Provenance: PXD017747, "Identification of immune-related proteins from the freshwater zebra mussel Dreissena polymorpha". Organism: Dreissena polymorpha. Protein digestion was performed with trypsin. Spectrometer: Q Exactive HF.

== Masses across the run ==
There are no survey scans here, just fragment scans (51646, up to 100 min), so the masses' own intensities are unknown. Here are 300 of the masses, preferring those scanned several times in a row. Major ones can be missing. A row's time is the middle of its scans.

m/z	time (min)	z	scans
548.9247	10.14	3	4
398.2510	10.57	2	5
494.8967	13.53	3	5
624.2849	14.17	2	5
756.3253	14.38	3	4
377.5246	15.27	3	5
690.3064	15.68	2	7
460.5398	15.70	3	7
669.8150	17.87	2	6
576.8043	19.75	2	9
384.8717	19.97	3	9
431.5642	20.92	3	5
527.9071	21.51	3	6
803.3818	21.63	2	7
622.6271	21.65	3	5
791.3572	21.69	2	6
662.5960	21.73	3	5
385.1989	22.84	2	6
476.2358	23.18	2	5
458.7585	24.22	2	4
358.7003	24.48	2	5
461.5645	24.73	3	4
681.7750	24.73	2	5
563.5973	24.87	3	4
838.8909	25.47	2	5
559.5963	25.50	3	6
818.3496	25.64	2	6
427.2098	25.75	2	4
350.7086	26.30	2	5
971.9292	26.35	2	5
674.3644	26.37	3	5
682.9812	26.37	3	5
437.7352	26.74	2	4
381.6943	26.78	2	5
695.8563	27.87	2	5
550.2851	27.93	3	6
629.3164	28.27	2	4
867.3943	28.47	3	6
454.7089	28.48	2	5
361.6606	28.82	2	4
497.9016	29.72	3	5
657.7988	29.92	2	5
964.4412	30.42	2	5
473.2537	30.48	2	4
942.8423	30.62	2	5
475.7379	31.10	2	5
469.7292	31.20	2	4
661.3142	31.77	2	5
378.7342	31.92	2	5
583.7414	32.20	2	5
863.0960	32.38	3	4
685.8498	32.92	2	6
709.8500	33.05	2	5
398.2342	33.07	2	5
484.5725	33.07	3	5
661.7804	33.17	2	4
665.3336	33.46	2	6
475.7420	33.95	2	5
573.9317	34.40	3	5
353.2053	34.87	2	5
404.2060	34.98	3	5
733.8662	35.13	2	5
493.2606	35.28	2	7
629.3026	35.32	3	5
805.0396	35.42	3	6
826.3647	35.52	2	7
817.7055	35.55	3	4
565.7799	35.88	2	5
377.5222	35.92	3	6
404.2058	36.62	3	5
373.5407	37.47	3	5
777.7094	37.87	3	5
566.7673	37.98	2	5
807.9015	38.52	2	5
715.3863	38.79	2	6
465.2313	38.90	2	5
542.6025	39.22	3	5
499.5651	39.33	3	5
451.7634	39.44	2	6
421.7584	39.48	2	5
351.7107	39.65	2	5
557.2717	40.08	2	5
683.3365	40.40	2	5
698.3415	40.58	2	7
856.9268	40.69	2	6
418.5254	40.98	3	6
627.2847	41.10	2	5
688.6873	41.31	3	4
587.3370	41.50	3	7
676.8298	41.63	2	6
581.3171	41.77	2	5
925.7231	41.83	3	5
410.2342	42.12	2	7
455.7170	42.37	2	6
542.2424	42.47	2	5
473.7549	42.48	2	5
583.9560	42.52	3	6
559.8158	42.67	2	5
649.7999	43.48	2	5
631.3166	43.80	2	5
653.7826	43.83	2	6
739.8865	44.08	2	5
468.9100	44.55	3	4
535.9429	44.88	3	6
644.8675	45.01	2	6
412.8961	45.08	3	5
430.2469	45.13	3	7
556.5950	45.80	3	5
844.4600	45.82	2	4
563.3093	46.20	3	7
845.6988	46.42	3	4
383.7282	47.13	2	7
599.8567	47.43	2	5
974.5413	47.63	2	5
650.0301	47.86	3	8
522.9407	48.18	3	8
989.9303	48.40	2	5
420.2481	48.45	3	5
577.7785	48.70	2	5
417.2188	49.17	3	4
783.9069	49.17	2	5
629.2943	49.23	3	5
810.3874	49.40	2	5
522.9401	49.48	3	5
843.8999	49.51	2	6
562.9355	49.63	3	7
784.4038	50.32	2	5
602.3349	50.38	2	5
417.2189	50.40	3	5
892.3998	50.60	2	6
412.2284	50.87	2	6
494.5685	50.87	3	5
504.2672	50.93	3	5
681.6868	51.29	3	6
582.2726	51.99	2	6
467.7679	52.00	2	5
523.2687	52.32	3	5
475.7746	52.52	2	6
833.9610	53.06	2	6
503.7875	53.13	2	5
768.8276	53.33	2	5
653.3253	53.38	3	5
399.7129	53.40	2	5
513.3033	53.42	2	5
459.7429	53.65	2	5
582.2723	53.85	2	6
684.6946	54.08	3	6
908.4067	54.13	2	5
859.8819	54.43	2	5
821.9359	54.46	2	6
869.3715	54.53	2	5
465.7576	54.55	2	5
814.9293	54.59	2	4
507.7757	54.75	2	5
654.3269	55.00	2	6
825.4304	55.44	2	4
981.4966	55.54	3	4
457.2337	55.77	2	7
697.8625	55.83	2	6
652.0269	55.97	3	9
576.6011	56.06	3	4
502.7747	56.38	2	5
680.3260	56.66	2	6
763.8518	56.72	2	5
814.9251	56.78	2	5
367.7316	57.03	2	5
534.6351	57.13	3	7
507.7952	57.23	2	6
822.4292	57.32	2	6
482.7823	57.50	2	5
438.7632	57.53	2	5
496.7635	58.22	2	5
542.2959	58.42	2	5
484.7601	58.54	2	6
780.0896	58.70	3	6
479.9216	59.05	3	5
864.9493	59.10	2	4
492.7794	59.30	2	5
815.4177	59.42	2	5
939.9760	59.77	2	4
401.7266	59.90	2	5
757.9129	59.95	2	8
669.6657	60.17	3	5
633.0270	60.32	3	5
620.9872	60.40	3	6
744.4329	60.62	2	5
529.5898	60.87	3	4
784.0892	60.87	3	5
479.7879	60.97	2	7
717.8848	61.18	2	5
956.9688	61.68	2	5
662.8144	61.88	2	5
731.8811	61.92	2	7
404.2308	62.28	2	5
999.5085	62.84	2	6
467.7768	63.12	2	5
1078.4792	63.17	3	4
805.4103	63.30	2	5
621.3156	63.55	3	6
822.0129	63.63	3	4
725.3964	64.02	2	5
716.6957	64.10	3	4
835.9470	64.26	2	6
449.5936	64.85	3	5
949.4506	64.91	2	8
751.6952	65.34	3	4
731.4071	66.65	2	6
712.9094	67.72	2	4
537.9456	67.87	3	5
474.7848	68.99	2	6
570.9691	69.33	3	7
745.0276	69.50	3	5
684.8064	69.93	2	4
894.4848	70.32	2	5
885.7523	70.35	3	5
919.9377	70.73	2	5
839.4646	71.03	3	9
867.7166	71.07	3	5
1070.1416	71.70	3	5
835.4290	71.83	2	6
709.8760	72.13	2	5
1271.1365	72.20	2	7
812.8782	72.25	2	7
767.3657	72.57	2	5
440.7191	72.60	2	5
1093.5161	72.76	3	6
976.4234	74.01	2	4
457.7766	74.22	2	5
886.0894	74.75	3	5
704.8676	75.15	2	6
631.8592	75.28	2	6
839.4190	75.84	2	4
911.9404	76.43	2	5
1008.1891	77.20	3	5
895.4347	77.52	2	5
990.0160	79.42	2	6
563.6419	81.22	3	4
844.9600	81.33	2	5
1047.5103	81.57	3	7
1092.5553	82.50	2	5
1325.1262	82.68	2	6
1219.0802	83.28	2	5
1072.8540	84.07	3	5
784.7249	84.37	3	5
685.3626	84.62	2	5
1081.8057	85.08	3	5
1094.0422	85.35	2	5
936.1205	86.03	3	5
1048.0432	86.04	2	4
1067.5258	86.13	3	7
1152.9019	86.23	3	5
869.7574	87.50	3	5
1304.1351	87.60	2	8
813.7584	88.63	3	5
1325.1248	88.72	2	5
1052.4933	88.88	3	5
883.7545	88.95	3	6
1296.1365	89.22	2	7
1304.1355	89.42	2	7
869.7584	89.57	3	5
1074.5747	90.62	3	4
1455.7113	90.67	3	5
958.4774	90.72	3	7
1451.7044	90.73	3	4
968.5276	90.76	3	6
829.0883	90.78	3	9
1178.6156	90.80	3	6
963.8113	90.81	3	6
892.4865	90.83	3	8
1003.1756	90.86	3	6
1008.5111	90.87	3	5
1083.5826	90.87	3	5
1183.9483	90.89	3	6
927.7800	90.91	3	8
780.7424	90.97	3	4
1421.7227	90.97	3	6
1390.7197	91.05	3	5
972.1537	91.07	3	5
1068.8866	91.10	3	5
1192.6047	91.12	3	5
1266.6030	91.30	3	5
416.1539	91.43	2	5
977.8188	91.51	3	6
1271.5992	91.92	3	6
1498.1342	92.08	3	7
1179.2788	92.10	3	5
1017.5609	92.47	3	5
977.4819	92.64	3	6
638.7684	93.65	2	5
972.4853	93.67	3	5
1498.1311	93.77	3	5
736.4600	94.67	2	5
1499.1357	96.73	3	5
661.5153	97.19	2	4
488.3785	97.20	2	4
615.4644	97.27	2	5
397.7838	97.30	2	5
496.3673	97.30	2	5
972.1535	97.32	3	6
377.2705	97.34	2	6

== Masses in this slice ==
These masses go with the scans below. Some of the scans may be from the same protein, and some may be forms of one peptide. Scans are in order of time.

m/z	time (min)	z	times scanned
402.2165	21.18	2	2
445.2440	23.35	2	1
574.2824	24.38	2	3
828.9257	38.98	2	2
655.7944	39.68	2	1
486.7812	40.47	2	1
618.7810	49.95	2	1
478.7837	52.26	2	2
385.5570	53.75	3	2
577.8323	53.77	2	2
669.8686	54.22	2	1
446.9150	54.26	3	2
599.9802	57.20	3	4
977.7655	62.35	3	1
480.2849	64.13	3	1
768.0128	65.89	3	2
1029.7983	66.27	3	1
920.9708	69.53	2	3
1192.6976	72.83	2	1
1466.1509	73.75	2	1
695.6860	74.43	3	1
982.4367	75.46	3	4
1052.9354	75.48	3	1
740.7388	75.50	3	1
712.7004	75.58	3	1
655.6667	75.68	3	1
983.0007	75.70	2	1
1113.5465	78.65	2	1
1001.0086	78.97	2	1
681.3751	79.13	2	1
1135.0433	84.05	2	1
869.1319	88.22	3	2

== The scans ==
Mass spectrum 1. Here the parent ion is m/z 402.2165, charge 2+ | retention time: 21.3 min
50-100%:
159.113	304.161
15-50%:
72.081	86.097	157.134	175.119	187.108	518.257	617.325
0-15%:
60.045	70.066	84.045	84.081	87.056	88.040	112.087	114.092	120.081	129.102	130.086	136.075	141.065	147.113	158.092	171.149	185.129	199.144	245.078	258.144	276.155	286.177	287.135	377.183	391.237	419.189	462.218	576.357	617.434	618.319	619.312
Assignments: 175.119 = y1 | 304.161 = y2 | 617.325 = y5 | 187.108 = b2 | 258.144 = b3 | 158.092 = y1-NH3 | 287.135 = y2-NH3 | 60.045 = a1 | 159.113 = a2 | 72.081 = imm V | 84.045 = imm E-H2O | 86.097 = imm L/I | 112.087 = imm R-NH3
Call: SVAEIER
Match confidence: 80%
Not ruled out: other, probability 20%
Protein: Uncharacterized protein (DPMN_149689, A0A9D4FD58), if the peptide is right

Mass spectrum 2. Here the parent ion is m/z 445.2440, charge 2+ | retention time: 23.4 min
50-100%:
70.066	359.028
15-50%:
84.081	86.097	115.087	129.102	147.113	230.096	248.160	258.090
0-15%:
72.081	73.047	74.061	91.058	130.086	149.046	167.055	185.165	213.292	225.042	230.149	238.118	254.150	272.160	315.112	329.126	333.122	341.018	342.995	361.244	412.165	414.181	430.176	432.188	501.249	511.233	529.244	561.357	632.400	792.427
Assignments: 147.113 = y1 | 248.160 = y2 | 361.244 = y3 | 561.357 = y5 | 632.400 = y6 | 792.427 = y7 | 258.090 = b2 | 329.126 = b3 | 430.176 = b4 | 529.244 = b5 | 129.102 = y1-H2O | 130.086 = y1-NH3 | 230.149 = y2-H2O | 412.165 = b4-H2O | 511.233 = b5-H2O | 230.096 = a2 | 501.249 = a5 | 254.150 = int ATV-H2O | 272.160 = int ATV | 315.112 = int C[+57.0215]AT-H2O | 333.122 = int C[+57.0215]AT | 432.188 = int C[+57.0215]ATV | 70.066 = imm P | 72.081 = imm V | 74.061 = imm T | 84.081 = imm K-NH3 | 86.097 = imm L/I
Call: PC[+57.0215]ATVITK
Match confidence: 99%
Protein: Alpha-2-macroglobulin (DPMN_107739, A0A9D4K7I7)

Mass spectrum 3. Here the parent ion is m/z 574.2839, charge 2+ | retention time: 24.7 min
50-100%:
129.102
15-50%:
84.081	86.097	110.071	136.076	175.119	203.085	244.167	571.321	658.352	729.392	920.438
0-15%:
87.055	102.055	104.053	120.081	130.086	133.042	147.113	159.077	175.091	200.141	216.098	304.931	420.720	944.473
Assignments: 175.119 = y1 | 571.321 = y5 | 658.352 = y6 | 729.392 = y7 | 944.473 = y9 | 203.085 = b2 | 420.720 = y8-NH3(2+) | 175.091 = a2 | 159.077 = int AS | 216.098 = int SQ | 86.097 = imm L/I | 102.055 = imm E | 104.053 = imm M
Call: MASQASPGIER isolated at M+1
Match confidence: 99%
Protein: Alpha-2-macroglobulin (DPMN_107739, A0A9D4K7I7)

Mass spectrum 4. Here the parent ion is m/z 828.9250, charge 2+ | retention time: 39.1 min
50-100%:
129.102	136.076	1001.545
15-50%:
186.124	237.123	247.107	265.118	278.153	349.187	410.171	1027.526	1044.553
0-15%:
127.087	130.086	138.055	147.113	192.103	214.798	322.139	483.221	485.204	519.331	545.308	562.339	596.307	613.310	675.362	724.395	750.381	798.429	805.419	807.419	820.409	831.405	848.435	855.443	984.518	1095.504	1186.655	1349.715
Assignments: 147.113 = y1 | 278.153 = y2 | 562.339 = y4 | 848.435 = y7 | 1044.553 = y9 | 265.118 = b2 | 485.204 = b4 | 613.310 = b5 | 1095.504 = b10 | 129.102 = y1-H2O | 130.086 = y1-NH3 | 545.308 = y4-NH3 | 831.405 = y7-NH3 | 1027.526 = y9-NH3 | 247.107 = b2-H2O | 410.171 = b3-H2O | 237.123 = a2 | 820.409 = p-NH3(2+) | 186.124 = int GK | 322.139 = int TYG | 349.187 = int YGK | 483.221 = int PVNGD | 596.307 = int PVNGDL | 136.076 = imm Y
Call: YTYGKPVNGDLK[+43.0058]MK
Match confidence: 80%
Not ruled out: other, probability 20%
Protein: Alpha-2-macroglobulin (DPMN_107739, A0A9D4K7I7), if the peptide is right

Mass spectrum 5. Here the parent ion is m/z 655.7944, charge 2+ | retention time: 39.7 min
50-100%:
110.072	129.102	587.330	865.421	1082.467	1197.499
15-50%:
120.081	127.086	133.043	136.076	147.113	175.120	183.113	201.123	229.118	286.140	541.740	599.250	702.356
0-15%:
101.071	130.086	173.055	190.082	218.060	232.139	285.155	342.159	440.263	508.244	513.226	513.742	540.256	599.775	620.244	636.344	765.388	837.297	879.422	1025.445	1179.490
Assignments: 147.113 = y1 | 440.263 = y3 | 587.330 = y4 | 702.356 = y5 | 865.421 = y6 | 1025.445 = y7 | 513.226 = y7(2+) | 1082.467 = y8 | 541.740 = y8(2+) | 1197.499 = y9 | 599.250 = y9(2+) | 229.118 = b2 | 286.140 = b3 | 129.102 = y1-H2O | 130.086 = y1-NH3 | 1179.490 = y9-H2O | 201.123 = a2 | 173.055 = int DG | 218.060 = int GC[+57.0215] | 620.244 = int YDFH[+57.0215] | 110.072 = imm H | 120.081 = imm F | 133.043 = imm C(cam) | 136.076 = imm Y
Call: IDGC[+57.0215]YDFH[+57.0215]VK
Match confidence: 75%
Not ruled out: other, probability 25%
Protein: Alpha-2-macroglobulin (DPMN_107739, A0A9D4K7I7), if the peptide is right

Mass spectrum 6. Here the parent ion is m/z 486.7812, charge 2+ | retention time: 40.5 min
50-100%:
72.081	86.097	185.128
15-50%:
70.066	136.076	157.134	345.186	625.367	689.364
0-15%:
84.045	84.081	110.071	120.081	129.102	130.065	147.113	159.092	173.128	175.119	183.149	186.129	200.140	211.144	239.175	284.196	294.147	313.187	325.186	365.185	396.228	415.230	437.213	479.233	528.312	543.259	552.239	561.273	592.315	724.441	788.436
Assignments: 147.113 = y1 | 294.147 = y2 | 365.185 = y3 | 479.233 = y4 | 592.315 = y5 | 689.364 = y6 | 345.186 = y6(2+) | 788.436 = y7 | 185.128 = b2 | 284.196 = b3 | 129.102 = y1-H2O | 415.230 = y4-CH4SO | 528.312 = y5-CH4SO | 625.367 = y6-CH4SO | 313.187 = y6-CH4SO(2+) | 157.134 = a2 | 183.149 = int PL-CO | 211.144 = int PL | 325.186 = int PLN | 543.259 = int PLNAM[+15.9949] | 70.066 = imm P | 72.081 = imm V | 84.081 = imm K-NH3 | 86.097 = imm L/I
Call: IAVPLNAM[+15.9949]K
Match confidence: 99%
Protein: Uncharacterized protein (DPMN_149689, A0A9D4FD58)

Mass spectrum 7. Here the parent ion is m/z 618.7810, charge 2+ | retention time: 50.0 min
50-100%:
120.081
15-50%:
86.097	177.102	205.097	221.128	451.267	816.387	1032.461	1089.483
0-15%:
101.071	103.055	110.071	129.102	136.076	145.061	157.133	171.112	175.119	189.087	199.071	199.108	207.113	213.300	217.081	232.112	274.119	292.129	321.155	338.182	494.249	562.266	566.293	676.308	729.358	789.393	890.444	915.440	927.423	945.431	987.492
Assignments: 175.119 = y1 | 338.182 = y2 | 451.267 = y3 | 566.293 = y4 | 729.358 = y5 | 816.387 = y6 | 945.431 = y7 | 1032.461 = y8 | 1089.483 = y9 | 205.097 = b2 | 292.129 = b3 | 321.155 = y2-NH3 | 927.423 = y7-H2O | 274.119 = b3-H2O | 177.102 = a2 | 145.061 = int GS | 189.087 = int SE-CO | 199.071 = int SE-H2O | 217.081 = int SE | 86.097 = imm L/I | 120.081 = imm F | 136.076 = imm Y
Call: FGSESYDIYR
Match confidence: 99%
Protein: Uncharacterized protein (DPMN_149689, A0A9D4FD58)

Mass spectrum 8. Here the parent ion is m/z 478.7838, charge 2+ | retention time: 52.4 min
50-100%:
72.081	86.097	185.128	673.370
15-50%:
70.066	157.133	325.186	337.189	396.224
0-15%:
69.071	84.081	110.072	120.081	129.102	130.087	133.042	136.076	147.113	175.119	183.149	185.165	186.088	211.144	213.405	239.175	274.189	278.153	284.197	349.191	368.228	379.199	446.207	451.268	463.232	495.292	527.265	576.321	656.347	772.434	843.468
Compared with scan 6, this peptide measures about 15.99 Da lighter. Shared peaks include scan 6's b2, b3 and y1. Shifted by that mass: scan 6's y2 to 278.153, y3 to 349.191, y4 to 463.232, y5 to 576.321, y6 to 673.370.
Assignments: 147.113 = y1 | 278.153 = y2 | 349.191 = y3 | 463.232 = y4 | 576.321 = y5 | 673.370 = y6 | 337.189 = y6(2+) | 772.434 = y7 | 843.468 = y8 | 185.128 = b2 | 284.197 = b3 | 129.102 = y1-H2O | 130.087 = y1-NH3 | 446.207 = y4-NH3 | 656.347 = y6-NH3 | 157.133 = a2 | 183.149 = int PL-CO | 186.088 = int NA | 211.144 = int PL | 325.186 = int PLN | 396.224 = int PLNA | 527.265 = int PLNAM | 70.066 = imm P | 72.081 = imm V | 84.081 = imm K-NH3 | 86.097 = imm L/I
Call: IAVPLNAMK
Match confidence: 99%
Protein: Uncharacterized protein (DPMN_149689, A0A9D4FD58)

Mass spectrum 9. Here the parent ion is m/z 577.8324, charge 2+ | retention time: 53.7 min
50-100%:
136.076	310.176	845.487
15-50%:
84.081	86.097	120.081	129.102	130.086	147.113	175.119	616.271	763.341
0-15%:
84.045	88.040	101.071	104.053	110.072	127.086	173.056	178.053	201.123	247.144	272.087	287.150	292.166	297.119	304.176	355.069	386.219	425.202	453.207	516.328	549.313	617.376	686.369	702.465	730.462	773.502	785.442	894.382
Assignments: 147.113 = y1 | 310.176 = y2 | 425.202 = y3 | 304.176 = b2 | 516.328 = b4 | 617.376 = b5 | 730.462 = b6 | 845.487 = b7 | 129.102 = y1-H2O | 130.086 = y1-NH3 | 292.166 = y2-H2O | 287.150 = b2-NH3 | 386.219 = b3-NH3 | 702.465 = a6 | 84.081 = imm K-NH3 | 86.097 = imm L/I | 88.040 = imm D | 120.081 = imm F | 136.076 = imm Y
Call: FRVLTIDYK
Match confidence: 99%
Protein: Alpha-2-macroglobulin (DPMN_107739, A0A9D4K7I7)

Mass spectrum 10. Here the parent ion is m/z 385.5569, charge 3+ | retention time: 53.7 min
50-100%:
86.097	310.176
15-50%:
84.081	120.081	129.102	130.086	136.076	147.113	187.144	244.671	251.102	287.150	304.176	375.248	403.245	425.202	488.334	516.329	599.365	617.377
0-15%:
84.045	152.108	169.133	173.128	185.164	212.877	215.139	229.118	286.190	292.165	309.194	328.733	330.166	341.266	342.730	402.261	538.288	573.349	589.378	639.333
The same neutral mass as scan 9, at another charge and at about the same time. The peaks in common include scan 9's b2, b4, b5, y1, y2 and y3.
Assignments: 147.113 = y1 | 310.176 = y2 | 425.202 = y3 | 538.288 = y4 | 639.333 = y5 | 304.176 = b2 | 403.245 = b3 | 516.329 = b4 | 617.377 = b5 | 309.194 = b5(2+) | 129.102 = y1-H2O | 130.086 = y1-NH3 | 292.165 = y2-H2O | 287.150 = b2-NH3 | 599.365 = b5-H2O | 375.248 = a3 | 488.334 = a4 | 589.378 = a5 | 187.144 = int LT-CO | 215.139 = int LT | 229.118 = int ID | 330.166 = int TID | 84.081 = imm K-NH3 | 86.097 = imm L/I | 120.081 = imm F | 136.076 = imm Y
Call: FRVLTIDYK
Match confidence: 99%
Protein: Alpha-2-macroglobulin (DPMN_107739, A0A9D4K7I7)

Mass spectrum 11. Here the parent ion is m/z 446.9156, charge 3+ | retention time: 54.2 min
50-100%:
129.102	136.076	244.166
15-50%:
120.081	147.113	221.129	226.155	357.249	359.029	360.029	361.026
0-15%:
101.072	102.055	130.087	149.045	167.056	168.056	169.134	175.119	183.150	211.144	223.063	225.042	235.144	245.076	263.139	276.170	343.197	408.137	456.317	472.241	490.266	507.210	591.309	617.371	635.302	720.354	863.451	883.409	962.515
Assignments: 147.113 = y1 | 244.166 = y2 | 357.249 = y3 | 456.317 = y4 | 863.451 = y7 | 962.515 = y8 | 591.309 = b5 | 720.354 = b6 | 883.409 = b7 | 129.102 = y1-H2O | 130.087 = y1-NH3 | 226.155 = y2-H2O | 221.129 = a2 | 183.150 = int LP-CO | 211.144 = int LP | 235.144 = int YV-CO | 245.076 = int DE | 263.139 = int YV | 276.170 = int FK | 343.197 = int KVD | 408.137 = int DEY | 472.241 = int KVDE | 490.266 = int FKVD | 507.210 = int VDEY | 102.055 = imm E | 120.081 = imm F | 136.076 = imm Y
Call: TFKVDEYVLPK
Match confidence: 99%
Protein: Alpha-2-macroglobulin (DPMN_107739, A0A9D4K7I7)

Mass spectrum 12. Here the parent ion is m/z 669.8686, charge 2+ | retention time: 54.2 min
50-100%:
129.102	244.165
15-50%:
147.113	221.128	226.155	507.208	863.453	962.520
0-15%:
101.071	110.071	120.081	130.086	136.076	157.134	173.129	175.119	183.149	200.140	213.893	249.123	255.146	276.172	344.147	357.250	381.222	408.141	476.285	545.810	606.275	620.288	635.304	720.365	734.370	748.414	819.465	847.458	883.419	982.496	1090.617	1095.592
Same neutral mass as scan 11, in a different charge state and at about the same time. Recurring here: scan 11's b6, b7, y1, y2, y3, y7 and y8.
Assignments: 147.113 = y1 | 244.165 = y2 | 357.250 = y3 | 748.414 = y6 | 863.453 = y7 | 962.520 = y8 | 1090.617 = y9 | 545.810 = y9(2+) | 249.123 = b2 | 476.285 = b4 | 720.365 = b6 | 883.419 = b7 | 982.496 = b8 | 129.102 = y1-H2O | 130.086 = y1-NH3 | 226.155 = y2-H2O | 221.128 = a2 | 276.172 = int FK | 344.147 = int VDE | 408.141 = int DEY | 507.208 = int VDEY | 120.081 = imm F | 136.076 = imm Y
Call: TFKVDEYVLPK
Match confidence: 99%
Protein: Alpha-2-macroglobulin (DPMN_107739, A0A9D4K7I7)

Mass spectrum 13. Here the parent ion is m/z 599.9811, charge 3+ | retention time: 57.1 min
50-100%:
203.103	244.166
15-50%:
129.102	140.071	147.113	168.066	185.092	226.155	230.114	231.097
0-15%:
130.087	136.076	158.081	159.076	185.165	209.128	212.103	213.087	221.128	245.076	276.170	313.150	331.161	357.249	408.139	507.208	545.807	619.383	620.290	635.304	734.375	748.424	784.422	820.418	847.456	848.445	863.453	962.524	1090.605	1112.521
Relative to scan 11, the neutral mass is about 459.20 Da heavier. Shared peaks include that scan's y1, y2, y3, y7 and y8.
Assignments: 147.113 = y1 | 244.166 = y2 | 357.249 = y3 | 619.383 = y5 | 748.424 = y6 | 863.453 = y7 | 962.524 = y8 | 1090.605 = y9 | 545.807 = y9(2+) | 784.422 = y13(2+) | 231.097 = b2 | 129.102 = y1-H2O | 130.087 = y1-NH3 | 226.155 = y2-H2O | 213.087 = b2-H2O | 203.103 = a2 | 212.103 = int TQ-H2O | 230.114 = int TQ | 245.076 = int DE | 276.170 = int FK | 313.150 = int TQT-H2O | 331.161 = int TQT | 408.139 = int DEY | 507.208 = int VDEY | 136.076 = imm Y
Call: TETQTFKVDEYVLPK
Match confidence: 99%
Protein: Alpha-2-macroglobulin (DPMN_107739, A0A9D4K7I7)

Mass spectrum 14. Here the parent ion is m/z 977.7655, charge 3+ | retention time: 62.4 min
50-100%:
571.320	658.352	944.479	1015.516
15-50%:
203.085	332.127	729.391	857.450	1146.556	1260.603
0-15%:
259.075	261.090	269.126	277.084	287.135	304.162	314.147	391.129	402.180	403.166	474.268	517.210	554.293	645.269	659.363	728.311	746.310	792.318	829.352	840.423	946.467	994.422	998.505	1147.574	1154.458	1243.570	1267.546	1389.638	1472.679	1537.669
Assignments: 304.162 = y2 | 474.268 = y4 | 571.320 = y5 | 658.352 = y6 | 729.391 = y7 | 857.450 = y8 | 944.479 = y9 | 1015.516 = y10 | 1146.556 = y11 | 1260.603 = y12 | 1389.638 = y13 | 203.085 = b2 | 332.127 = b3 | 403.166 = b4 | 517.210 = b6 | 645.269 = b7 | 746.310 = b8 | 994.422 = b10 | 1154.458 = b11 | 1267.546 = b12 | 287.135 = y2-NH3 | 554.293 = y5-NH3 | 840.423 = y8-NH3 | 998.505 = y10-NH3 | 1243.570 = y12-NH3 | 1472.679 = y14-CH4SO | 728.311 = b8-H2O | 829.352 = b9-H2O | 259.075 = int M[+15.9949]E-H2O | 261.090 = int ME | 277.084 = int M[+15.9949]E | 314.147 = int AGGQ | 391.129 = int M[+15.9949]EN | 402.180 = int C[+57.0215]LQ
Call: AMEAGGQTTFC[+57.0215]LQM[+15.9949]ENMASQASPGIER
Match confidence: 99%
Protein: Alpha-2-macroglobulin (DPMN_107739, A0A9D4K7I7)

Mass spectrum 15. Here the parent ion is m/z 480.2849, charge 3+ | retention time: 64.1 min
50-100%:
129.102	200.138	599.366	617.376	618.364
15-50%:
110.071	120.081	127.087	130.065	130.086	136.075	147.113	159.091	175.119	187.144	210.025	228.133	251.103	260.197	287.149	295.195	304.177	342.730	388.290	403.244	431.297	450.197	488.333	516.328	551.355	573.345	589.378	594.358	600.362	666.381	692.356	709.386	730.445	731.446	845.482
Relative to scan 9, this peptide measures about 284.18 Da heavier. Recurring here: that scan's b2, b4, b5, b7 and y1. Shifted by that mass: that scan's y2 to 594.358 (y4 here), y3 to 709.386 (y5 here).
Assignments: 147.113 = y1 | 260.197 = y2 | 431.297 = y3 | 594.358 = y4 | 709.386 = y5 | 304.177 = b2 | 403.244 = b3 | 516.328 = b4 | 617.376 = b5 | 845.482 = b7 | 129.102 = y1-H2O | 130.086 = y1-NH3 | 692.356 = y5-NH3 | 287.149 = b2-NH3 | 599.366 = b5-H2O | 488.333 = a4 | 589.378 = a5 | 450.197 = int DYK[+43.0058] | 120.081 = imm F | 136.075 = imm Y
Call: FRVLTIDYK[+43.0058]LK
Match confidence: 90%
Protein: Alpha-2-macroglobulin (DPMN_107739, A0A9D4K7I7)

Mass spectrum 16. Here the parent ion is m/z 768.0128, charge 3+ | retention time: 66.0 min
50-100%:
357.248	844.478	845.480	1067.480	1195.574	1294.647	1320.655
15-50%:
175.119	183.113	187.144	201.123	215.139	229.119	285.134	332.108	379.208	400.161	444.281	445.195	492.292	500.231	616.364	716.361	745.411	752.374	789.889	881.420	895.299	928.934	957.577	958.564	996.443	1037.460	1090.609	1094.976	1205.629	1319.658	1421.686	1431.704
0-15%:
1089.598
Assignments: 175.119 = y1 | 379.208 = y3 | 492.292 = y4 | 752.374 = y6 | 881.420 = y7 | 996.443 = y8 | 1067.480 = y9 | 1195.574 = y10 | 1294.647 = y11 | 1431.704 = y12 | 716.361 = y12(2+) | 789.889 = y13(2+) | 928.934 = y15(2+) | 1037.460 = y17(2+) | 1094.976 = y18(2+) | 229.119 = b2 | 201.123 = a2 | 285.134 = int FH | 400.161 = int DFH
Call: IDGC[+57.0215]YDFHVKADEMELGFR
Match confidence: 99%
Protein: Alpha-2-macroglobulin (DPMN_107739, A0A9D4K7I7)
Another precursor seems to contribute: LTDDMIVETASPLK (2+, m/z 766.90): 215.139 = b2 | 357.248 = y3 | 444.281 = y4 | 445.195 = b4 | 616.364 = y6 | 745.411 = y7 | 844.478 = y8

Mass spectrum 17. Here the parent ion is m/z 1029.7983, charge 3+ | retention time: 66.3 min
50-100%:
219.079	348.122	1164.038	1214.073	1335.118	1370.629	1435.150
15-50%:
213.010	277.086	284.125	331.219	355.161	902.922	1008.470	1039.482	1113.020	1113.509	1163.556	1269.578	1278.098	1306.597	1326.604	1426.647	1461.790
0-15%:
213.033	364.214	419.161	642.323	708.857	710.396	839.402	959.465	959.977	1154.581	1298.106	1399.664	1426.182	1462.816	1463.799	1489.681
Assignments: 331.219 = y2 | 364.214 = y6(2+) | 708.857 = y13(2+) | 902.922 = y16(2+) | 959.465 = y17(2+) | 1039.482 = y18(2+) | 1113.020 = y19(2+) | 1163.556 = y20(2+) | 1214.073 = y21(2+) | 1278.098 = y22(2+) | 1306.597 = y23(2+) | 1335.118 = y24(2+) | 1370.629 = y25(2+) | 1435.150 = y26(2+) | 219.079 = b2 | 348.122 = b3 | 419.161 = b4 | 710.396 = y6-NH3 | 1154.581 = y11-NH3 | 1399.664 = y13-NH3 | 1269.578 = y22-NH3(2+) | 1298.106 = y23-NH3(2+) | 1326.604 = y24-NH3(2+) | 1426.647 = y26-NH3(2+) | 284.125 = b3-CH4SO | 355.161 = b4-CH4SO | 1008.470 = p-CH4SO(3+) | 277.086 = int M[+15.9949]E
Call: AM[+15.9949]EAGGQTTFC[+57.0215]LQMENMASQASPGIERR
Match confidence: 99%
Protein: Alpha-2-macroglobulin (DPMN_107739, A0A9D4K7I7)

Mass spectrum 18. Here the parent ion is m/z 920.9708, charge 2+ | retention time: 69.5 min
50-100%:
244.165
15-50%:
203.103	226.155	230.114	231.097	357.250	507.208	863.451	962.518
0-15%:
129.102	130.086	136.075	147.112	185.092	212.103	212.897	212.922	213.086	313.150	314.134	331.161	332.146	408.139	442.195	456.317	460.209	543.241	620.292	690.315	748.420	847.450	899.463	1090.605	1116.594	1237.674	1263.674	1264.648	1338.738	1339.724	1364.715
Assignments: nothing assigned
Call: unidentified

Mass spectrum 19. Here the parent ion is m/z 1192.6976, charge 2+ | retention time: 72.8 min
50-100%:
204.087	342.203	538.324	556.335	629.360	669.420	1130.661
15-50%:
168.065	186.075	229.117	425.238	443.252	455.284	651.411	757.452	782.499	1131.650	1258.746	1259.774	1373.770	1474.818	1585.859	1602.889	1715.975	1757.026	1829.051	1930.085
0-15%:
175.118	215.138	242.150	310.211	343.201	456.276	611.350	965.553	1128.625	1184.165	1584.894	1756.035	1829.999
Assignments: 629.360 = y6 | 757.452 = y7 | 1130.661 = y10 | 1258.746 = y11 | 1373.770 = y12 | 1474.818 = y13 | 1602.889 = y14 | 1715.975 = y15 | 1829.051 = y16 | 1930.085 = y17 | 965.553 = y17(2+) | 229.117 = b2 | 342.203 = b3 | 455.284 = b4 | 556.335 = b5 | 669.420 = b6 | 782.499 = b7 | 1756.035 = b15 | 611.350 = y6-H2O | 1584.894 = y14-H2O | 1585.859 = y14-NH3 | 538.324 = b5-H2O | 651.411 = b6-H2O | 1184.165 = p-NH3(2+) | 215.138 = int IT | 242.150 = int IQ | 443.252 = int DLIT
Call: IDLITLIQTDKPIYKPGQTVK
Match confidence: 99%
Protein: Alpha-2-macroglobulin (DPMN_107739, A0A9D4K7I7)

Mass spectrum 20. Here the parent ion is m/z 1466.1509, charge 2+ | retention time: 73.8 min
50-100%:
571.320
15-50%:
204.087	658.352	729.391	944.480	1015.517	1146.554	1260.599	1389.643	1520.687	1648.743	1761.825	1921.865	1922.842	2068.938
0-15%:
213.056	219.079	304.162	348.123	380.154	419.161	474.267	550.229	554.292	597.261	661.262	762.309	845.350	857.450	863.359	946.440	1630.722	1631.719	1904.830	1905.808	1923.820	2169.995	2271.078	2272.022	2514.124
The same neutral mass as scan 14, at another charge, but 11 min later. A modification may sit on another residue here, which would move the fragments between the two sites. The peaks in common include scan 14's y6, y7, y8, y9, y10, y11, y12 and y13.
Assignments: 304.162 = y2 | 474.267 = y4 | 571.320 = y5 | 658.352 = y6 | 729.391 = y7 | 857.450 = y8 | 944.480 = y9 | 1015.517 = y10 | 1146.554 = y11 | 1260.599 = y12 | 1389.643 = y13 | 1520.687 = y14 | 1648.743 = y15 | 1761.825 = y16 | 1921.865 = y17 | 2068.938 = y18 | 2169.995 = y19 | 219.079 = b2 | 348.123 = b3 | 419.161 = b4 | 661.262 = b7 | 762.309 = b8 | 863.359 = b9 | 554.292 = y5-NH3 | 1630.722 = y15-H2O | 1631.719 = y15-NH3 | 1904.830 = y17-NH3 | 597.261 = b7-CH4SO | 845.350 = b9-H2O
Call: AM[+15.9949]EAGGQTTFC[+57.0215]LQMENMASQASPGIER
Match confidence: 90%
Protein: Alpha-2-macroglobulin (DPMN_107739, A0A9D4K7I7)

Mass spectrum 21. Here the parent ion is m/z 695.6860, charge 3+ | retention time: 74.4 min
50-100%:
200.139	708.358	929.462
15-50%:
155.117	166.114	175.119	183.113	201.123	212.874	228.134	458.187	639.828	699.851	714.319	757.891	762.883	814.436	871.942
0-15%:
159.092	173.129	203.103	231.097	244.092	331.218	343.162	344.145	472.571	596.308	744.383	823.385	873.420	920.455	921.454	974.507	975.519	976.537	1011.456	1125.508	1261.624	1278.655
Assignments: 175.119 = y1 | 331.218 = y2 | 166.114 = y2(2+) | 596.308 = y10(2+) | 1278.655 = y11 | 639.828 = y11(2+) | 708.358 = y12(2+) | 757.891 = y13(2+) | 814.436 = y14(2+) | 871.942 = y15(2+) | 929.462 = y16(2+) | 228.134 = b2 | 343.162 = b3 | 458.187 = b4 | 1261.624 = y11-NH3 | 699.851 = y12-NH3(2+) | 920.455 = y16-H2O(2+) | 200.139 = a2 | 344.145 = int IDD
Call: NIDDIVHSMTSVAEIERR
Match confidence: 99%
Protein: Uncharacterized protein (DPMN_149689, A0A9D4FD58)

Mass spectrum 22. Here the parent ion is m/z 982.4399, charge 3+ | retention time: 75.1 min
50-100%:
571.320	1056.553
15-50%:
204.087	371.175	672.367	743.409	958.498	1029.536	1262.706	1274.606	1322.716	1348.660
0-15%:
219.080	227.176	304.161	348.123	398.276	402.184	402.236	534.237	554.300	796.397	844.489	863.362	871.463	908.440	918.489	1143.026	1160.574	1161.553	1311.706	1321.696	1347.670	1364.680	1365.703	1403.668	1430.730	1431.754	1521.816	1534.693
Assignments: nothing assigned
Call: not identified

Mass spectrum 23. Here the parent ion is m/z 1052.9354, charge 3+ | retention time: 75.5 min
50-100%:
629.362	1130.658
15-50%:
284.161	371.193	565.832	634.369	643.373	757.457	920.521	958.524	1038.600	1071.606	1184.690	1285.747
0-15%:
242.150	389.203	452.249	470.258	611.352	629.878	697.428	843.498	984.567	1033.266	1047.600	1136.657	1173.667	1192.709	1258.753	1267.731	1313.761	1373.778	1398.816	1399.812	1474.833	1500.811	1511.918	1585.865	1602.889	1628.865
Assignments: nothing assigned
Call: unassigned

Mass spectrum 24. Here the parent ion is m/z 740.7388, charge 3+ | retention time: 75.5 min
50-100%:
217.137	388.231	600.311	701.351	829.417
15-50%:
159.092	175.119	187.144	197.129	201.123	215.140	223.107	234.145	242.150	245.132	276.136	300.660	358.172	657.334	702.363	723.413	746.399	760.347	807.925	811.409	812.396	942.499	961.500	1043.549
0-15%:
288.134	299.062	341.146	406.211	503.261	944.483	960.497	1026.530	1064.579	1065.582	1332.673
Assignments: 175.119 = y1 | 388.231 = y3 | 503.261 = y4 | 600.311 = y5 | 300.660 = y5(2+) | 829.417 = y7 | 942.499 = y8 | 1043.549 = y9 | 1064.579 = b10 | 811.409 = y7-H2O | 812.396 = y7-NH3 | 406.211 = y7-H2O(2+) | 1026.530 = y9-NH3 | 187.144 = int IT-CO | 197.129 = int IT-H2O | 215.140 = int IT | 242.150 = int IQ | 1065.582 = b10 13C
Call: LKAAVFAFSEITIQTPDNVR
Match confidence: 90%
Protein: Alpha-2-macroglobulin (DPMN_107739, A0A9D4K7I7)

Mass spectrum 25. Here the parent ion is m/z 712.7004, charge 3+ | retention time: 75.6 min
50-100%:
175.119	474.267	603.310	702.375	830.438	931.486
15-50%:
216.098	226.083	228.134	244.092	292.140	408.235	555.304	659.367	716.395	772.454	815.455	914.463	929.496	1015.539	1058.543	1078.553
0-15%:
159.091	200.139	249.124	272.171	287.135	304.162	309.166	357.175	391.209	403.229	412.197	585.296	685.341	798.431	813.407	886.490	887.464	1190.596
Assignments: 175.119 = y1 | 304.162 = y2 | 403.229 = y3 | 474.267 = y4 | 603.310 = y5 | 716.395 = y6 | 830.438 = y7 | 931.486 = y8 | 1078.553 = y9 | 914.463 = y15(2+) | 309.166 = b2 | 408.235 = b3 | 555.304 = b4 | 702.375 = b5 | 815.455 = b6 | 929.496 = b7 | 1058.543 = b8 | 287.135 = y2-NH3 | 585.296 = y5-H2O | 813.407 = y7-NH3 | 292.140 = b2-NH3 | 391.209 = b3-NH3 | 685.341 = b5-NH3 | 798.431 = b6-NH3 | 200.139 = int IN-CO | 216.098 = int TN | 226.083 = int NE-H2O | 228.134 = int IN | 244.092 = int NE | 249.124 = int FT | 357.175 = int INE
Call: K[+43.0058]HVFFINEFTNIEAVER
Match confidence: 75%
Not ruled out: [+43.0058]-KHVFFINEFTNIEAVER, probability 15%
Protein: Uncharacterized protein (DPMN_149689, A0A9D4FD58)

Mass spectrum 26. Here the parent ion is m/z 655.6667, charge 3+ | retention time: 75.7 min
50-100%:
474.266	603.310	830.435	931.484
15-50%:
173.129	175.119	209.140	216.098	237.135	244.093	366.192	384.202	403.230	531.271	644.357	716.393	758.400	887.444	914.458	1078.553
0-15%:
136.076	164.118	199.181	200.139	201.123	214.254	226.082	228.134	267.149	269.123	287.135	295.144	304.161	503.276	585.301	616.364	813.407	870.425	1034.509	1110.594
Assignments: 175.119 = y1 | 304.161 = y2 | 403.230 = y3 | 474.266 = y4 | 603.310 = y5 | 716.393 = y6 | 830.435 = y7 | 931.484 = y8 | 1078.553 = y9 | 237.135 = b2 | 384.202 = b3 | 531.271 = b4 | 644.357 = b5 | 758.400 = b6 | 887.444 = b7 | 1034.509 = b8 | 287.135 = y2-NH3 | 585.301 = y5-H2O | 813.407 = y7-NH3 | 366.192 = b3-H2O | 209.140 = a2 | 503.276 = a4 | 616.364 = a5 | 200.139 = int IN-CO | 216.098 = int TN | 226.082 = int NE-H2O | 228.134 = int IN | 244.093 = int NE | 267.149 = int FF-CO | 295.144 = int FF
Call: HVFFINEFTNIEAVER
Match confidence: 99%
Protein: Uncharacterized protein (DPMN_149689, A0A9D4FD58)

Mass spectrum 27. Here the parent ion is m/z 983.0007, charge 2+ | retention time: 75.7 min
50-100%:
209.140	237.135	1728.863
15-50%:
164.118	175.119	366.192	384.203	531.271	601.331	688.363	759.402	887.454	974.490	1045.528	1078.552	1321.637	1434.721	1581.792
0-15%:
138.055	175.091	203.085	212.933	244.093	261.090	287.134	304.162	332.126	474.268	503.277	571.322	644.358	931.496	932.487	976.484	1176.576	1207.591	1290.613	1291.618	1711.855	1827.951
Same neutral mass as scan 26, in a different charge state and at about the same time. Shared peaks include that scan's b2, b3, b4, b5, y1, y2, y4 and y9.
Assignments: 175.119 = y1 | 304.162 = y2 | 474.268 = y4 | 1078.552 = y9 | 1207.591 = y10 | 1321.637 = y11 | 1434.721 = y12 | 1581.792 = y13 | 1728.863 = y14 | 237.135 = b2 | 384.203 = b3 | 531.271 = b4 | 644.358 = b5 | 287.134 = y2-NH3 | 366.192 = b3-H2O | 209.140 = a2 | 503.277 = a4 | 974.490 = p-NH3(2+) | 244.093 = int NE
Call: HVFFINEFTNIEAVER
Match confidence: 99%
Protein: Uncharacterized protein (DPMN_149689, A0A9D4FD58)
Another precursor seems to contribute: AMEAGGQTTFC[+57.0215]LQMENMASQASPSIER (3+, m/z 982.43): 203.085 = b2 | 332.126 = b3 | 601.331 = y5 | 688.363 = y6 | 759.402 = y7 | 887.454 = y8 | 1045.528 = y10 | 1176.576 = y11 | 1290.613 = y12

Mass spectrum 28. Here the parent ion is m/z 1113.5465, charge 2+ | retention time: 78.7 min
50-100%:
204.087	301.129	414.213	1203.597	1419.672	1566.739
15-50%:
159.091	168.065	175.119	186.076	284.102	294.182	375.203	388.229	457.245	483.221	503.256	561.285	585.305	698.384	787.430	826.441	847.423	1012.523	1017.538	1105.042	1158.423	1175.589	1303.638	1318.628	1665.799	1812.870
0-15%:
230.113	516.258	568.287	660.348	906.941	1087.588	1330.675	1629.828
Assignments: 175.119 = y1 | 388.229 = y3 | 503.256 = y4 | 847.423 = y7 | 1017.538 = y9 | 1203.597 = y11 | 1318.628 = y12 | 1419.672 = y13 | 1566.739 = y14 | 1665.799 = y15 | 1812.870 = y16 | 906.941 = y16(2+) | 301.129 = b2 | 414.213 = b3 | 561.285 = b4 | 660.348 = b5 | 284.102 = b2-NH3 | 1105.042 = p-NH3(2+) | 375.203 = int NIF | 159.091 = imm W
Call: WNIFVFTDGEGITKDDNVR
Match confidence: 99%
Protein: Uncharacterized protein (DPMN_149689, A0A9D4FD58)

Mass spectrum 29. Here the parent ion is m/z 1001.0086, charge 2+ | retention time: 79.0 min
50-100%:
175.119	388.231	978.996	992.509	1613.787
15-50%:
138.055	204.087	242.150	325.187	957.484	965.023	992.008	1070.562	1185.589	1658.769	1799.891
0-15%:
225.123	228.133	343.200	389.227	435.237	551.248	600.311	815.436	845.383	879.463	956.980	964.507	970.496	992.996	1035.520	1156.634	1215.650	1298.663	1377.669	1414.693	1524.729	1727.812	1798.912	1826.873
Assignments: 175.119 = y1 | 388.231 = y3 | 600.311 = y5 | 1156.634 = y10 | 242.150 = b3 | 845.383 = b8 | 1613.787 = b15 | 1377.669 = y12-NH3 | 1524.729 = y13-NH3 | 956.980 = y17-NH3(2+) | 992.008 = p-H2O(2+) | 325.187 = int TIQ-H2O | 343.200 = int TIQ | 992.509 = p-H2O(2+) 13C
Call: AAVFAFSEITIQTPDNVR plus a sodium ion in place of a proton (+21.982 Da), site not determined
Match confidence: 40%
Not ruled out: other, probability 60%
Protein: Alpha-2-macroglobulin (DPMN_107739, A0A9D4K7I7), if the peptide is right

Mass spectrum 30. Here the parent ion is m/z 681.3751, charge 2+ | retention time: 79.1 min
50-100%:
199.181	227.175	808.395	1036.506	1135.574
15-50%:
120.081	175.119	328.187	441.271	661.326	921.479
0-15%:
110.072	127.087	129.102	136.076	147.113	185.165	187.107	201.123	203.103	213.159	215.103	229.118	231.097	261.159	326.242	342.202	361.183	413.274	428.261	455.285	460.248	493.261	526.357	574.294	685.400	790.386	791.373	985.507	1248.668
Assignments: 175.119 = y1 | 361.183 = y3 | 460.248 = y4 | 574.294 = y5 | 661.326 = y6 | 808.395 = y7 | 921.479 = y8 | 1036.506 = y9 | 1135.574 = y10 | 1248.668 = y11 | 227.175 = b2 | 326.242 = b3 | 441.271 = b4 | 790.386 = y7-H2O | 791.373 = y7-NH3 | 199.181 = a2 | 413.274 = a4 | 185.165 = int LV-CO | 187.107 = int VD-CO | 201.123 = int DI-CO | 213.159 = int LV | 215.103 = int VD | 229.118 = int DI | 261.159 = int IF | 328.187 = int LVD | 120.081 = imm F
Call: LLVDIFSNVGER
Match confidence: 99%
Protein: Uncharacterized protein (DPMN_149689, A0A9D4FD58)

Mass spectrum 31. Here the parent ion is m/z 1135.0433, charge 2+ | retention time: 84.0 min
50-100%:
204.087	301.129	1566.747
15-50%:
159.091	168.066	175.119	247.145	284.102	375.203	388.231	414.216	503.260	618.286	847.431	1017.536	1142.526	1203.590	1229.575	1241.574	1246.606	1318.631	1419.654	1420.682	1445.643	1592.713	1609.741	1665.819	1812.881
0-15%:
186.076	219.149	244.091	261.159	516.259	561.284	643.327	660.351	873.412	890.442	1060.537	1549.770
Assignments: nothing assigned
Call: not identified

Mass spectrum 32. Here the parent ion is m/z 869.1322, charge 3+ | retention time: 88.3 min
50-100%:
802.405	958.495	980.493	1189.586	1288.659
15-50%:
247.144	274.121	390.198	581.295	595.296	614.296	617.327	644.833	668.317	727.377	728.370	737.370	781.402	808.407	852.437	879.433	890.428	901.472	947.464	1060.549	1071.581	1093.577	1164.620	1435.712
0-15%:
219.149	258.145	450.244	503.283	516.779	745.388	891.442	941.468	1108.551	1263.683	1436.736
Assignments: 390.198 = y3 | 503.283 = y4 | 617.327 = y5 | 745.388 = y6 | 802.405 = y7 | 901.472 = y8 | 958.495 = y9 | 1071.581 = y10 | 614.296 = b5 | 727.377 = b6 | 947.464 = b8 | 1060.549 = b9 | 1189.586 = b10 | 595.296 = b10(2+) | 1288.659 = b11 | 644.833 = b11(2+) | 1435.712 = b12 | 258.145 = y2-H2O | 941.468 = y9-NH3 | 219.149 = int VF-CO | 247.144 = int VF
Call: SFIHEIYGLEVFVLGVGQNINEK
Match confidence: 90%
Protein: Uncharacterized protein (DPMN_149689, A0A9D4FD58)
Another precursor seems to contribute: NSYGGFSSTQDTVVALQALSMFGAR (3+, m/z 869.76): 450.244 = y4 | 668.317 = y6 | 781.402 = y7 | 852.437 = y8 | 980.493 = y9 | 1093.577 = y10 | 1164.620 = y11 | 1263.683 = y12

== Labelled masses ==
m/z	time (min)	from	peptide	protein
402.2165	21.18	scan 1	SVAEIER (uncertain)	Uncharacterized protein (A0A9D4FD58), if the peptide is right
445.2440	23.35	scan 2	PC[+57.0215]ATVITK	Alpha-2-macroglobulin (A0A9D4K7I7)
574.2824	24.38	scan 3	MASQASPGIER isolated at M+1	Alpha-2-macroglobulin (A0A9D4K7I7)
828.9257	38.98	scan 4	YTYGKPVNGDLK[+43.0058]MK (uncertain)	Alpha-2-macroglobulin (A0A9D4K7I7), if the peptide is right
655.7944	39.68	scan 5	IDGC[+57.0215]YDFH[+57.0215]VK (uncertain)	Alpha-2-macroglobulin (A0A9D4K7I7), if the peptide is right
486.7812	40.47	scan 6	IAVPLNAM[+15.9949]K	Uncharacterized protein (A0A9D4FD58)
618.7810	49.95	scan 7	FGSESYDIYR	Uncharacterized protein (A0A9D4FD58)
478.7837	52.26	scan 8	IAVPLNAMK	Uncharacterized protein (A0A9D4FD58)
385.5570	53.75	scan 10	FRVLTIDYK	Alpha-2-macroglobulin (A0A9D4K7I7)
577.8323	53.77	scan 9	FRVLTIDYK	Alpha-2-macroglobulin (A0A9D4K7I7)
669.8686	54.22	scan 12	TFKVDEYVLPK	Alpha-2-macroglobulin (A0A9D4K7I7)
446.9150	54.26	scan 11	TFKVDEYVLPK	Alpha-2-macroglobulin (A0A9D4K7I7)
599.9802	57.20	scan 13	TETQTFKVDEYVLPK	Alpha-2-macroglobulin (A0A9D4K7I7)
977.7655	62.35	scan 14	AMEAGGQTTFC[+57.0215]LQM[+15.9949]ENMASQASPGIER	Alpha-2-macroglobulin (A0A9D4K7I7)
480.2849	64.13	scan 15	FRVLTIDYK[+43.0058]LK	Alpha-2-macroglobulin (A0A9D4K7I7)
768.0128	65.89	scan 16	IDGC[+57.0215]YDFHVKADEMELGFR	Alpha-2-macroglobulin (A0A9D4K7I7)
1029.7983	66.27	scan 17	AM[+15.9949]EAGGQTTFC[+57.0215]LQMENMASQASPGIERR	Alpha-2-macroglobulin (A0A9D4K7I7)
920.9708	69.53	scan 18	not assigned	-
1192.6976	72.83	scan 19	IDLITLIQTDKPIYKPGQTVK	Alpha-2-macroglobulin (A0A9D4K7I7)
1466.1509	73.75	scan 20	AM[+15.9949]EAGGQTTFC[+57.0215]LQMENMASQASPGIER	Alpha-2-macroglobulin (A0A9D4K7I7)
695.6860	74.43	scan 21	NIDDIVHSMTSVAEIERR	Uncharacterized protein (A0A9D4FD58)
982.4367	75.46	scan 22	not assigned	-
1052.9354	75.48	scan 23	not assigned	-
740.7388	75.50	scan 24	LKAAVFAFSEITIQTPDNVR	Alpha-2-macroglobulin (A0A9D4K7I7)
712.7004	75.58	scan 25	K[+43.0058]HVFFINEFTNIEAVER (site uncertain)	Uncharacterized protein (A0A9D4FD58)
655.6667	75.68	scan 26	HVFFINEFTNIEAVER	Uncharacterized protein (A0A9D4FD58)
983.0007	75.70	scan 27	HVFFINEFTNIEAVER	Uncharacterized protein (A0A9D4FD58)
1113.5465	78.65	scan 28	WNIFVFTDGEGITKDDNVR	Uncharacterized protein (A0A9D4FD58)
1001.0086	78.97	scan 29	AAVFAFSEITIQTPDNVR with a sodium ion in place of a proton (+21.982 Da); the site is not settled (only a guess)	Alpha-2-macroglobulin (A0A9D4K7I7), if the peptide is right
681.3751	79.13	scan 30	LLVDIFSNVGER	Uncharacterized protein (A0A9D4FD58)
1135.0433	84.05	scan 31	not assigned	-
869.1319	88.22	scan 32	SFIHEIYGLEVFVLGVGQNINEK	Uncharacterized protein (A0A9D4FD58)

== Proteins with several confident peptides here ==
- Scans 2, 3, 9, 10, 11, 12, 13, 14, 15, 16, 17, 19, 20 and 24: 11 peptides of Alpha-2-macroglobulin (DPMN_107739, A0A9D4K7I7). These scans cover residues 33-60, 144-193, 232-246 and 309-335 of its 1786 residues. Scans 4, 5 and 29 may belong here too.
- Scans 6, 7, 8, 21, 25, 26, 27, 28, 30 and 32: 8 peptides of Uncharacterized protein (DPMN_149689, A0A9D4FD58). These scans cover residues 84-101, 139-150, 236-258, 270-286, 293-301, 420-429 and 434-452 of its 532 residues. Scan 1 may belong here too.